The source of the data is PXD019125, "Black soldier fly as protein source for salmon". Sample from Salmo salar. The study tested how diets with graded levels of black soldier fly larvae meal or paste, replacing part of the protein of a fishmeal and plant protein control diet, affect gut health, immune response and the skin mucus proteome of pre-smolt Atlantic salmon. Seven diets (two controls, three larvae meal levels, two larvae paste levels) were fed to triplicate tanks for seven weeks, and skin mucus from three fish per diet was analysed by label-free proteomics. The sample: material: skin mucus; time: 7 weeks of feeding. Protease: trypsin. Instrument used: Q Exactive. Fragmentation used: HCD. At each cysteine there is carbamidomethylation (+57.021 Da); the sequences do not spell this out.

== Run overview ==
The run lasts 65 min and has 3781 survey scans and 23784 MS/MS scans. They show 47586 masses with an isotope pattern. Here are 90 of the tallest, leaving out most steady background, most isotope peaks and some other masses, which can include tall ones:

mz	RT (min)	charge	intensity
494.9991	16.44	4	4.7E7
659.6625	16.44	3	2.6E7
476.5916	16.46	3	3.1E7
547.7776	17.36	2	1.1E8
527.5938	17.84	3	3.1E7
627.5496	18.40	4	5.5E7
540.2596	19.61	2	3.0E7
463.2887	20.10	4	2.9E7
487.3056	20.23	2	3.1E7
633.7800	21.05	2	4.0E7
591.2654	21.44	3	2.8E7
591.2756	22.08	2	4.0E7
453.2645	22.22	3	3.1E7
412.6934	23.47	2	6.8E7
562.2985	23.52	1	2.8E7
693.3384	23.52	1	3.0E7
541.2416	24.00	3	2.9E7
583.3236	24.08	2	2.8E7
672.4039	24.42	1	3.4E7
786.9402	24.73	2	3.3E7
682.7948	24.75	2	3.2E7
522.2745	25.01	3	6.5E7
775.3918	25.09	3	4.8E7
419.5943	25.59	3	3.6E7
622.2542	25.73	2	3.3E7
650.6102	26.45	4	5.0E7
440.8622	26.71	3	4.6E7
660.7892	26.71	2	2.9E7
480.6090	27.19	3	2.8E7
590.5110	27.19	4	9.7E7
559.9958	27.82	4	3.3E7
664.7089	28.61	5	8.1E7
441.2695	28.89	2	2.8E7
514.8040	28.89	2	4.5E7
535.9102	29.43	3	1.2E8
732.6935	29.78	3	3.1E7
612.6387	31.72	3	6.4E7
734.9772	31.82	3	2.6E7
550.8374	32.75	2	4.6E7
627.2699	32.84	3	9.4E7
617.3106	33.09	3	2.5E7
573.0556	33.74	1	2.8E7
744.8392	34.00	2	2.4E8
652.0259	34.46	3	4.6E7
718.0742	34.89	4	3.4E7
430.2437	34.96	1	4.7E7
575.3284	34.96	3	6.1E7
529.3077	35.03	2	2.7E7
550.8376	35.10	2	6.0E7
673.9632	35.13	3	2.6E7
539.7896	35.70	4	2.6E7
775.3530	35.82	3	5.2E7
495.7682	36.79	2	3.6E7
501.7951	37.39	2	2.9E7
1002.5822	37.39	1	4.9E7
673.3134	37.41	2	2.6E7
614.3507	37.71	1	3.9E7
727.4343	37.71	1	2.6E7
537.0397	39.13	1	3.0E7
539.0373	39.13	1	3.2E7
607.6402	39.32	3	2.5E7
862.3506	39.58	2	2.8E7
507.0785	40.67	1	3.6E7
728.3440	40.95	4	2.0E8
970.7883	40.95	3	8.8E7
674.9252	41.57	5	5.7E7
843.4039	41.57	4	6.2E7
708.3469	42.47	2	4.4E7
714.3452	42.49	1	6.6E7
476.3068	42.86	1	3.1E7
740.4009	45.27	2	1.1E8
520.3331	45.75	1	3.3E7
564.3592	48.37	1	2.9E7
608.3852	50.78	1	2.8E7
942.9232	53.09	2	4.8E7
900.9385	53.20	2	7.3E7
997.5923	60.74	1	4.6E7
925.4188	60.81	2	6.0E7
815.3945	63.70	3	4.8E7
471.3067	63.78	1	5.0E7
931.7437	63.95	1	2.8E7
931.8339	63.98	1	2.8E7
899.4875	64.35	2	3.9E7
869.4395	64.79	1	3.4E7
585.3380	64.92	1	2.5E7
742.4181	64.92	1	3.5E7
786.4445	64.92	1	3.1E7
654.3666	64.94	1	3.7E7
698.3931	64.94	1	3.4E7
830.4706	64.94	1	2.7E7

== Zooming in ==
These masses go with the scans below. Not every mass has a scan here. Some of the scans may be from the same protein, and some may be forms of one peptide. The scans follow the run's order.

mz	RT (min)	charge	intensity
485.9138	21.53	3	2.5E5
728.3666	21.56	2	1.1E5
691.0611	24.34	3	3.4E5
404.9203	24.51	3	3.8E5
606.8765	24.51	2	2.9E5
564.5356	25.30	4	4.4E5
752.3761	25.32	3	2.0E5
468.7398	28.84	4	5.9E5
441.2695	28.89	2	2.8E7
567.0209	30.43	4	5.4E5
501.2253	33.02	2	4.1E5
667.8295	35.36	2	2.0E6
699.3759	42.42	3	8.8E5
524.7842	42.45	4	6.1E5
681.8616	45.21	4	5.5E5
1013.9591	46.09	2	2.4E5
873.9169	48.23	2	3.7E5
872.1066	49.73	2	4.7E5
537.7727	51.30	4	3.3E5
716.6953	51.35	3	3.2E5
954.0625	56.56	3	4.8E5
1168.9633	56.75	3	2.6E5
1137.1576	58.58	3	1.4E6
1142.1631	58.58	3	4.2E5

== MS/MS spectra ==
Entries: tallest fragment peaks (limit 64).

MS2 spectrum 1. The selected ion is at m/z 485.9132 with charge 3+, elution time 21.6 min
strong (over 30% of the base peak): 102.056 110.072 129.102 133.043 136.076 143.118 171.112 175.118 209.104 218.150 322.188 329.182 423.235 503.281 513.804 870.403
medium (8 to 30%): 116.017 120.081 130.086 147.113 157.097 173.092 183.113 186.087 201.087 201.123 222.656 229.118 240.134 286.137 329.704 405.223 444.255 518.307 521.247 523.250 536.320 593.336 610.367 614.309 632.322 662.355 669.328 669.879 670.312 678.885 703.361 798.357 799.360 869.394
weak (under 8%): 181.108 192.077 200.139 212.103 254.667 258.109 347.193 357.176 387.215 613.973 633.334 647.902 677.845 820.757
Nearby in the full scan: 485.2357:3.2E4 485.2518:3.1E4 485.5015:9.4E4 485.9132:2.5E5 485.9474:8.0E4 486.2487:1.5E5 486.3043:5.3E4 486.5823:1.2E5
Peak assignments:
102.056 imm E
110.072 imm H
129.102 y1-H2O
130.086 y1-NH3
133.043 imm C(cam)
147.113 y1
181.108 a2
200.139 y2-H2O
201.123 y2-NH3
209.104 b2
218.150 y2
258.109 internal AEG
286.137 internal EGV
322.188 b3
329.182 y3-H2O
347.193 y3
357.176 internal AEGV
405.223 b4-H2O
423.235 b4
503.281 y5
518.307 b5-H2O
536.320 b5
593.336 b6
614.309 y6-H2O
632.322 y6
703.361 y7
Possible sequences:
- AHITLGCAEGVEAK (0.99)

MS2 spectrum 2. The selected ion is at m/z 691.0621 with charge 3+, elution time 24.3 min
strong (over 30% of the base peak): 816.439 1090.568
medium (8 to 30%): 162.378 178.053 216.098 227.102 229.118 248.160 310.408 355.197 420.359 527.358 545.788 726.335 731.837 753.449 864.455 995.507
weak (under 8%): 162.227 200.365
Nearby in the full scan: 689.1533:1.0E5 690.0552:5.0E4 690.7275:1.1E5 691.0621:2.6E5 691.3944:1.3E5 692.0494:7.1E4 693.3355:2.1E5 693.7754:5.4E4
Peak assignments:
227.102 internal PE
229.118 internal EV
248.160 y2
355.197 internal PEK
527.358 b5
545.788 y10^2
753.449 b7
864.455 y8
1090.568 y10
Possible sequences:
- KLVVSPEKVPETSTEVVTK at M+1 (0.90)

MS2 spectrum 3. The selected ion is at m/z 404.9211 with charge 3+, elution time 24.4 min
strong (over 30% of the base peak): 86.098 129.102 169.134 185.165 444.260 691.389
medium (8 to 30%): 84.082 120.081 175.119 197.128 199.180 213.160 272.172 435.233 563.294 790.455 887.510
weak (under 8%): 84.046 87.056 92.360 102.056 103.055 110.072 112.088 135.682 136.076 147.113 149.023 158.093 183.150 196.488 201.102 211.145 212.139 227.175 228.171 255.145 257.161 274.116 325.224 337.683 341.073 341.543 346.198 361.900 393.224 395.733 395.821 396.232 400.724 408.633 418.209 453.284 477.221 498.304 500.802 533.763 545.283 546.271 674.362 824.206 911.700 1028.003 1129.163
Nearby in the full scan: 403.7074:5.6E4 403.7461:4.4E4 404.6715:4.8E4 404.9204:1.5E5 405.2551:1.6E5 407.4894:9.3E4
Peak assignments:
84.046 imm Q-NH3
84.082 imm K-NH3
86.098 imm L/I
112.088 imm R-NH3
136.076 imm Y
158.093 y1-NH3
169.134 internal PV-CO
175.119 y1
183.150 internal IP-CO
185.165 a2
197.128 internal PV
199.180 internal LI-CO
211.145 internal IP
213.160 b2
227.175 internal LI
228.171 internal VK
255.145 y2-NH3
257.161 internal KQ
272.172 y2
325.224 internal PVK
337.683 y5-NH3^2
346.198 y5^2
395.733 y6^2
418.209 y3-NH3
435.233 y3
444.260 y7^2
453.284 internal PVKQ
500.802 y8^2
545.283 y4-H2O
546.271 y4-NH3
563.294 y4
674.362 y5-NH3
691.389 y5
790.455 y6
887.510 y7
Possible sequences:
- VLIPVKQYPR (0.99)

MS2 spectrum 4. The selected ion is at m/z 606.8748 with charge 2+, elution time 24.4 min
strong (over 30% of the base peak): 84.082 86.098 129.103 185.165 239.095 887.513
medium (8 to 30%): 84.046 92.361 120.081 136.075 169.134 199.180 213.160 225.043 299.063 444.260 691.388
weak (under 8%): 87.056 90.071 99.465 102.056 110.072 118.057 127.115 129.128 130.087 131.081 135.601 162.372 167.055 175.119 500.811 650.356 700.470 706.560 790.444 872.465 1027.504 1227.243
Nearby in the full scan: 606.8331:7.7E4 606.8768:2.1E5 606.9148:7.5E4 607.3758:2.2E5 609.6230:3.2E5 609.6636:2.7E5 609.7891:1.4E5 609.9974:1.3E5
The same neutral mass as scan 3, in a different charge state and at about the same time. The peaks in common include that scan's b2, y1, y5, y7 and y7^2.
Peak assignments:
84.046 imm Q-NH3
84.082 imm K-NH3
86.098 imm L/I
136.075 imm Y
175.119 y1
185.165 a2
213.160 b2
444.260 y7^2
691.388 y5
887.513 y7
Possible sequences:
- VLIPVKQYPR (0.95)

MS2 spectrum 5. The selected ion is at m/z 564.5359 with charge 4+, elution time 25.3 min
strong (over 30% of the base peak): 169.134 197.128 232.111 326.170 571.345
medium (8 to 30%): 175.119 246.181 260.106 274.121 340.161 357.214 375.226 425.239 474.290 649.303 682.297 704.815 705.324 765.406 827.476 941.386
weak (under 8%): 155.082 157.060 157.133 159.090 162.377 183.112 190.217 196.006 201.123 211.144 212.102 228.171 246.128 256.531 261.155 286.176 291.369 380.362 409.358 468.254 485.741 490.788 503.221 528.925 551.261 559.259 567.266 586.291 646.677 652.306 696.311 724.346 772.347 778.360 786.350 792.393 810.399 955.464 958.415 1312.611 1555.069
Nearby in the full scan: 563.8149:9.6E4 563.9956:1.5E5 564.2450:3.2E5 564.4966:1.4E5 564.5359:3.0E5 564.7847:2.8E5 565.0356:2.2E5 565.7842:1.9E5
Peak assignments:
212.102 internal PGG
228.171 y2-H2O
232.111 a2
246.181 y2
260.106 b2
286.176 y5^2
326.170 internal PVE
340.161 internal PGGQ
357.214 y3-H2O
375.226 y3
425.239 internal PVEV
474.290 y4
503.221 internal PGGQY
551.261 b4
571.345 y5
652.306 b5
696.311 b12-NH3^2
704.815 b12^2
786.350 b13^2
941.386 b7
Possible sequences:
- CVKYTCEKPGGQYIPVEVK (0.99)

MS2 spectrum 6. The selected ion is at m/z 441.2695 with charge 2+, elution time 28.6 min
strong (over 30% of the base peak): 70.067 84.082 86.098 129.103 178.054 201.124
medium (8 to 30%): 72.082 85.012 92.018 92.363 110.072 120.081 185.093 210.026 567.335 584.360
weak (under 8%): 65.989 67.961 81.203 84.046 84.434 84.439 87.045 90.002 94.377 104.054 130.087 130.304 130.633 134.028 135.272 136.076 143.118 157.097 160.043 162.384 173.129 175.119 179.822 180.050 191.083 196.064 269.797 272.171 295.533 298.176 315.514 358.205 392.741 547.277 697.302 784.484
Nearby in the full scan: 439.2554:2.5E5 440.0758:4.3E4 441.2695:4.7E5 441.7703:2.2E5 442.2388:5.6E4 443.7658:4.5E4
Peak assignments: no ion series assigned
Possible sequences: no confident match

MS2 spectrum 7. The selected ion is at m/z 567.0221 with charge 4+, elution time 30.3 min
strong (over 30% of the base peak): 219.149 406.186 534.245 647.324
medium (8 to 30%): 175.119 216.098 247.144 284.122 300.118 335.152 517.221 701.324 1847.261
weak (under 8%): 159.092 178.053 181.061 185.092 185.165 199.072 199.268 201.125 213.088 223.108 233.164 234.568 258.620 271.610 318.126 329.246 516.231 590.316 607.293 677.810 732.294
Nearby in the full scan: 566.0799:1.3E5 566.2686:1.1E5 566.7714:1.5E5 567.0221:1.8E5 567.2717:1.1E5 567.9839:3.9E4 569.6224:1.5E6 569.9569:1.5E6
Peak assignments:
175.119 y1
185.092 internal SP
213.088 internal PD
219.149 a2
247.144 b2
284.122 internal PDA
300.118 internal SPD
318.126 y2-NH3
335.152 y2
406.186 y3
516.231 y4-H2O
517.221 y4-NH3
534.245 y4
647.324 y5
Possible sequences:
- VFEECHKAVSPDAFIQACR at M+1 (0.90)

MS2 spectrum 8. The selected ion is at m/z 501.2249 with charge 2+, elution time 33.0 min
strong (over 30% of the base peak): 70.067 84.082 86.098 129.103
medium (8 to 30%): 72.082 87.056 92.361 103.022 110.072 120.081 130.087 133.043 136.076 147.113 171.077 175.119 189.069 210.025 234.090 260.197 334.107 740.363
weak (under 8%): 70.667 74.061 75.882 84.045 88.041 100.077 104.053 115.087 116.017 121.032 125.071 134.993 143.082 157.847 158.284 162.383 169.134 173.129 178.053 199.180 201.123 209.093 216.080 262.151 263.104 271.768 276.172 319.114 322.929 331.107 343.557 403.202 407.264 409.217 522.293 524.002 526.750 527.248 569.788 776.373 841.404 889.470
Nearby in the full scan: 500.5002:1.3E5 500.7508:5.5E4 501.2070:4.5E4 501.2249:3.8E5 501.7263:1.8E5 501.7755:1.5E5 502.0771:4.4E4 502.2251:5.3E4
Peak assignments:
84.082 imm K-NH3
86.098 imm L/I
88.041 imm D
104.053 imm M
120.081 imm F
129.103 y1-H2O
130.087 y1-NH3
133.043 a1
147.113 y1
234.090 a2
260.197 y2
331.107 b3-H2O
334.107 internal SMD
407.264 y3
522.293 y4
740.363 y6
841.404 y7
Possible sequences:
- CTSMDFLK (0.99)

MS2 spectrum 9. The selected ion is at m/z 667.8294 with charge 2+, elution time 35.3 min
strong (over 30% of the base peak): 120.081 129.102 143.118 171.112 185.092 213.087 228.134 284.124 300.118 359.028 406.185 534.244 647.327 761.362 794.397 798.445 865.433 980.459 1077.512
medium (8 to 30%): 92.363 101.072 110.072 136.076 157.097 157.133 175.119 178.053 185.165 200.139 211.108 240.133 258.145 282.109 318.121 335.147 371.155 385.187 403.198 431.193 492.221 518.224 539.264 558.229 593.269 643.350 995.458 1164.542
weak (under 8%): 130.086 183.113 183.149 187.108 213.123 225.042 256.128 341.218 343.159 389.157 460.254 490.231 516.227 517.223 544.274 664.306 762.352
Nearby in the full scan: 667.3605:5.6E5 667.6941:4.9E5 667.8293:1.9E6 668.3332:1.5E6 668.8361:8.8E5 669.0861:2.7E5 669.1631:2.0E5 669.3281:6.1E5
Peak assignments:
101.072 imm Q
120.081 imm F
143.118 a2
157.097 internal SP-CO
171.112 b2
175.119 y1
185.092 internal SP
187.108 internal VS
213.087 internal PD
240.133 b3-H2O
258.145 b3
282.109 internal SPD-H2O
284.124 internal PDA
300.118 internal SPD
318.121 y2-NH3
335.147 y2
371.155 internal SPDA
389.157 y3-NH3
406.185 y3
431.193 internal PDAF
460.254 internal AFIQ
534.244 y4
539.264 y9^2
544.274 internal PDAFI
647.327 y5
794.397 y6
865.433 y7
980.459 y8
1077.512 y9
1164.542 y10
Possible sequences:
- AVSPDAFIQACR (0.99)

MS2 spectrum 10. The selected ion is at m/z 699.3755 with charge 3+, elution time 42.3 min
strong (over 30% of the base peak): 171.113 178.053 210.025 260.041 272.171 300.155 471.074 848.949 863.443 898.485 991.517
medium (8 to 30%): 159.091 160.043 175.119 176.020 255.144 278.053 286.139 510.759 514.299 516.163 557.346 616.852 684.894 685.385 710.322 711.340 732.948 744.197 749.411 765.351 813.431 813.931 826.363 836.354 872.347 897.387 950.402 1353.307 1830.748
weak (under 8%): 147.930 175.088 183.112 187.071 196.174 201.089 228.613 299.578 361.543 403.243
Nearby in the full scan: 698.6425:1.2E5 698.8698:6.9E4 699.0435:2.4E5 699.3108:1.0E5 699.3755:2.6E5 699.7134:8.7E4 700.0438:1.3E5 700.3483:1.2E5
Peak assignments:
171.113 b2
175.119 y1
187.071 internal GE
255.144 y2-NH3
272.171 y2
286.139 internal GEV
300.155 b3
510.759 b9^2
514.299 y4
813.431 y13^2
813.931 y13^2 M+1
848.949 y14^2
863.443 y7
898.485 y15^2
991.517 y17^2
Possible sequences:
- LGEVAEQHRLVAMFLEPR at M+1 (0.99)

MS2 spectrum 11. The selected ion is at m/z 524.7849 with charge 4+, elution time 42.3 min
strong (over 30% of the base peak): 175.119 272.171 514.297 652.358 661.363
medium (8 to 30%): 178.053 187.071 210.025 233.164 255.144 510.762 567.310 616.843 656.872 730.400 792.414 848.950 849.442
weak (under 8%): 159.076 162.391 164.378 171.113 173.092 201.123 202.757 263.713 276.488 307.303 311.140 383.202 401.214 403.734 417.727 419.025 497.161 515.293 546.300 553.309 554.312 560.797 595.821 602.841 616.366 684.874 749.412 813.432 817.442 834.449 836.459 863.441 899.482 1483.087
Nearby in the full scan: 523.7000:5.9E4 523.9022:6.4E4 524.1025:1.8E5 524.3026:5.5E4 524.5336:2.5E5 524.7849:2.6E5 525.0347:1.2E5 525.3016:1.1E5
Peak assignments:
159.076 internal GE-CO
171.113 b2
175.119 y1
187.071 internal GE
255.144 y2-NH3
272.171 y2
383.202 y3-H2O
401.214 y3
510.762 b9^2
514.297 y4
567.310 b10^2
616.843 b11^2
652.358 b12^2
661.363 y5
684.874 y11^2
792.414 y6
813.432 y13^2
848.950 y14^2
863.441 y7
Possible sequences:
- LGEVAEQHRLVAMFLEPR at M+1 (0.99)

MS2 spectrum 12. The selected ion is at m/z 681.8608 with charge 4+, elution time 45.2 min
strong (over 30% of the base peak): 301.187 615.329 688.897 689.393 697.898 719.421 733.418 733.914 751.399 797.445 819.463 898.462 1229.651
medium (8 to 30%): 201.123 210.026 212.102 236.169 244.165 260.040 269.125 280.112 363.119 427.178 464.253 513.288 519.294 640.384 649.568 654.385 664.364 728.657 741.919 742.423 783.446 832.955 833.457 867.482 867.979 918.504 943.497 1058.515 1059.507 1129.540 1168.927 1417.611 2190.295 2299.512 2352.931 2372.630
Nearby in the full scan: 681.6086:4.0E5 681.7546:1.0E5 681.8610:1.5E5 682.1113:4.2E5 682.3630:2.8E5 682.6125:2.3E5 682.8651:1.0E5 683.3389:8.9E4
Peak assignments:
201.123 internal LS
244.165 y2
301.187 y3
464.253 y4
513.288 b4
654.385 b11^2
664.364 y6
688.897 b12-H2O^2
689.393 b12-NH3^2
697.898 b12^2
733.418 b13^2
733.914 b13^2 M+1
751.399 y7
797.445 b14^2
832.955 b15^2
833.457 b15^2 M+1
898.462 y8
1058.515 y9
1129.540 y10
Possible sequences:
- GRWLLSLREPVSAQACFSSLYGPK at M+2 (0.99)

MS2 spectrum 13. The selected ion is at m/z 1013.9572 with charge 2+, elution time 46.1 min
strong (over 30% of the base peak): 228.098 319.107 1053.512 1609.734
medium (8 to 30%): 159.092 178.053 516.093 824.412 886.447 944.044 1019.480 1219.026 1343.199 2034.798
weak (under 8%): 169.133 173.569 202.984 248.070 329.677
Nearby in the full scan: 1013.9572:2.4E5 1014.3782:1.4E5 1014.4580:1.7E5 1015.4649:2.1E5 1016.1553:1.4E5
Peak assignments:
248.070 b2
319.107 b3
824.412 y7
1053.512 y10
1609.734 y15
Possible sequences:
- SCAVPAECVSAAMNFGISR (0.90)

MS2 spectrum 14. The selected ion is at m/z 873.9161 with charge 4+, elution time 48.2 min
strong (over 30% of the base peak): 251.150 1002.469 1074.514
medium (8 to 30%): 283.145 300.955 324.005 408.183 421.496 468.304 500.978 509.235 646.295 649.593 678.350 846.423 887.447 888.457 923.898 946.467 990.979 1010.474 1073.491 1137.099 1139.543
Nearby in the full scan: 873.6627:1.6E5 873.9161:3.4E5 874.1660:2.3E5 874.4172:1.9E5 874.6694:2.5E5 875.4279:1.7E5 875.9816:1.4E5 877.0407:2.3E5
Peak assignments:
251.150 b2
509.235 y4
646.295 y5
887.447 y8
888.457 y8 M+1
990.979 b17^2
1002.469 y9
1010.474 y26^3
1073.491 y10
1139.543 b10
Possible sequences:
- HLPDFTVEAEKEVDLEQYFQAN[+0.9840]GALHCTTK at M+1 (0.90)

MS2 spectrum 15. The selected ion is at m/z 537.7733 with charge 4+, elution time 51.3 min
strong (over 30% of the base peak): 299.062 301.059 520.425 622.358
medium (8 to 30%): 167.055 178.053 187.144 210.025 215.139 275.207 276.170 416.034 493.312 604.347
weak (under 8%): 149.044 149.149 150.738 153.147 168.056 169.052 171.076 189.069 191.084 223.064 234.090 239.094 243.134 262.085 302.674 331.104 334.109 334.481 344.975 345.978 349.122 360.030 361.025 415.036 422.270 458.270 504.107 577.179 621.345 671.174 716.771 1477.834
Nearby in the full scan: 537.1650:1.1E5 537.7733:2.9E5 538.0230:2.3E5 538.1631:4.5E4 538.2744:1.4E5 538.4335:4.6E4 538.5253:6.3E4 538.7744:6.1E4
Peak assignments:
234.090 a2
262.085 b2
275.207 y2
302.674 y5-H2O^2
331.104 b3-H2O
334.109 internal SMD
349.122 b3
422.270 y3
493.312 y4
577.179 b5-H2O
604.347 y5-H2O
622.358 y5
Possible sequences:
- CTSMDFLKTLDTLEAFKK (0.90)

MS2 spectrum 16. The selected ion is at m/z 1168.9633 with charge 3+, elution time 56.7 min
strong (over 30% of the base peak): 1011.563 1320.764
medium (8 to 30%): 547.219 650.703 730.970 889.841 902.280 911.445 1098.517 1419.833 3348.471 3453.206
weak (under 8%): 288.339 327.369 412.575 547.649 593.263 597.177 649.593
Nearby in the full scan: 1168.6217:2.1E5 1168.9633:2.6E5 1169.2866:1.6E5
Peak assignments:
1011.563 y11
1320.764 y14
1419.833 y15
Possible sequences:
- VSLSEDQLTLWPADAEKEAVPLVPAAATLPAGSR at M+2 (0.60)
- other (0.40)

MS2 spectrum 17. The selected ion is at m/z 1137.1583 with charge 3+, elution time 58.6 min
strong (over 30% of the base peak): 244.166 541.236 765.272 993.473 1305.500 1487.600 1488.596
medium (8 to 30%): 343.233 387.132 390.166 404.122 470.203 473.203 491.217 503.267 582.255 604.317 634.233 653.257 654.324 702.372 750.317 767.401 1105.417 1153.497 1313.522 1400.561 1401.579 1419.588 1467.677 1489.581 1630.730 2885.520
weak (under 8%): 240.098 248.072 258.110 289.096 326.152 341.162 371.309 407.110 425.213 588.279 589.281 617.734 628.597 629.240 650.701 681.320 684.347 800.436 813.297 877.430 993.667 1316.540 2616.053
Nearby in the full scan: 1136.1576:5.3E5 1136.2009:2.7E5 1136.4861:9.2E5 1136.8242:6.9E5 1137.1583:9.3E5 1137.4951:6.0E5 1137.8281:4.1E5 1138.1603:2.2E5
Peak assignments:
244.166 y2
248.072 internal SC
289.096 internal CQ
341.162 internal PGW
343.233 y3
387.132 internal CPE
390.166 internal PEY
404.122 internal DCQ
470.203 internal PGWE
503.267 y4
541.236 internal PGWEA
604.317 y5
654.324 internal PGWEAI
750.317 internal PEYTCV
765.272 b6
993.473 y8
1105.417 b9
1153.497 y9
1305.500 b11
1313.522 y10
1400.561 y11
1401.579 b12-NH3
1487.600 y12
1488.596 y12 M+1
Possible sequences:
- VMMDCQPGWEAIISTSISSCCPEYTCVPK at M+3 (0.90)

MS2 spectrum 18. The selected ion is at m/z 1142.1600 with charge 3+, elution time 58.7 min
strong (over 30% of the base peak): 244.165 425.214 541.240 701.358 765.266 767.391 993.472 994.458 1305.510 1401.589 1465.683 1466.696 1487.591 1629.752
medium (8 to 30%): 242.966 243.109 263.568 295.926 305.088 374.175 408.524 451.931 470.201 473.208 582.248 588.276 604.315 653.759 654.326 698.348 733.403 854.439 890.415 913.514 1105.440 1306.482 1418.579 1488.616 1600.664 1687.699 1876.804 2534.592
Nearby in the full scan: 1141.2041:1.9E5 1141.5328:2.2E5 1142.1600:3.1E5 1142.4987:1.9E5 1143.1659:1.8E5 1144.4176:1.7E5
Peak assignments:
244.165 y2
604.315 y5
765.266 b6
993.472 y8
1487.591 y12
1600.664 y13
1687.699 y14
Possible sequences:
- VMMDCQP[+15.9949]GWEAIISTSISSCCPEYTCVPK at M+2 (0.45)
- VMM[+15.9949]DCQPGWEAIISTSISSCCPEYTCVPK at M+2 (0.25)
- VM[+15.9949]MDCQPGWEAIISTSISSCCPEYTCVPK at M+2 (0.15)
- VMMDCQPGW[+15.9949]EAIISTSISSCCPEYTCVPK at M+2 (0.10)
Too few site-determining ions to place the modification firmly.

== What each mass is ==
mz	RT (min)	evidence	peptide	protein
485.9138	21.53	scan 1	AHITLGCAEGVEAK	2',3'-cyclic-nucleotide 3'-phosphodiesterase (A0A1S3R918)
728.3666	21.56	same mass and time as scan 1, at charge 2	AHITLGCAEGVEAK	2',3'-cyclic-nucleotide 3'-phosphodiesterase (A0A1S3R918)
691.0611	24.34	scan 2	KLVVSPEKVPETSTEVVTK at M+1	2',3'-cyclic-nucleotide 3'-phosphodiesterase (A0A1S3R918)
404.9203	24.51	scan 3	VLIPVKQYPR	KH domain-containing, RNA-binding, signal transduction-associated protein 1 (A0A1S3NTY1)
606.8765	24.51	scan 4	VLIPVKQYPR	KH domain-containing, RNA-binding, signal transduction-associated protein 1 (A0A1S3NTY1)
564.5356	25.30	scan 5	CVKYTCEKPGGQYIPVEVK	LOW QUALITY PROTEIN: intestinal mucin-like protein (A0ABM3E201)
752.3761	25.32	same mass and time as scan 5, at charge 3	CVKYTCEKPGGQYIPVEVK	LOW QUALITY PROTEIN: intestinal mucin-like protein (A0ABM3E201)
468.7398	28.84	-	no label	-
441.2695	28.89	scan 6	no label	-
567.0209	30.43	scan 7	VFEECHKAVSPDAFIQACR at M+1	LOW QUALITY PROTEIN: intestinal mucin-like protein (A0ABM3E201)
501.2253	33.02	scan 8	CTSMDFLK	2',3'-cyclic-nucleotide 3'-phosphodiesterase (A0A1S3R918)
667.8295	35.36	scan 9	AVSPDAFIQACR	LOW QUALITY PROTEIN: intestinal mucin-like protein (A0ABM3E201)
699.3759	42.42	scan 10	LGEVAEQHRLVAMFLEPR at M+1	2',3'-cyclic-nucleotide 3'-phosphodiesterase (A0A1S3R918)
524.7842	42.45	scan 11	LGEVAEQHRLVAMFLEPR at M+1	2',3'-cyclic-nucleotide 3'-phosphodiesterase (A0A1S3R918)
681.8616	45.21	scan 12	GRWLLSLREPVSAQACFSSLYGPK at M+2	2',3'-cyclic-nucleotide 3'-phosphodiesterase (A0A1S3R918)
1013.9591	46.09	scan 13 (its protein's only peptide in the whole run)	SCAVPAECVSAAMNFGISR	Urokinase plasminogen activator surface receptor (A0A1S3NA65) (rests on one peptide)
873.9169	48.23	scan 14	HLPDFTVEAEKEVDLEQYFQAN[+0.9840]GALHCTTK at M+1	2',3'-cyclic-nucleotide 3'-phosphodiesterase (A0A1S3R918)
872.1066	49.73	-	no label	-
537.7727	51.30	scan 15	CTSMDFLKTLDTLEAFKK	2',3'-cyclic-nucleotide 3'-phosphodiesterase (A0A1S3R918)
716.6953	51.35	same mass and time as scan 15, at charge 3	CTSMDFLKTLDTLEAFKK	2',3'-cyclic-nucleotide 3'-phosphodiesterase (A0A1S3R918)
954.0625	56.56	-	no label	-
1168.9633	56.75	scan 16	VSLSEDQLTLWPADAEKEAVPLVPAAATLPAGSR at M+2 (uncertain)	2',3'-cyclic-nucleotide 3'-phosphodiesterase (A0A1S3R918), if the peptide is right
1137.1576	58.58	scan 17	VMMDCQPGWEAIISTSISSCCPEYTCVPK at M+3	LOW QUALITY PROTEIN: intestinal mucin-like protein (A0ABM3E201)
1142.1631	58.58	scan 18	VMMDCQP[+15.9949]GWEAIISTSISSCCPEYTCVPK at M+2 (site uncertain)	LOW QUALITY PROTEIN: intestinal mucin-like protein (A0ABM3E201)

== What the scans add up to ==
- Scans 1, 2, 8, 10, 11, 12, 14 and 15: 7 peptides of 2',3'-cyclic-nucleotide 3'-phosphodiesterase (LOC106601016, A0A1S3R918). These scans cover residues 76-94, 419-436, 489-536, 615-628 and 664-687 of its 707 residues. Scan 16 may belong here too.
- Scans 5, 7, 9, 17 and 18: 4 peptides of LOW QUALITY PROTEIN: intestinal mucin-like protein (LOC106597983, A0ABM3E201). These scans cover residues 505-523, 702-730 and 827-845 of its 983 residues.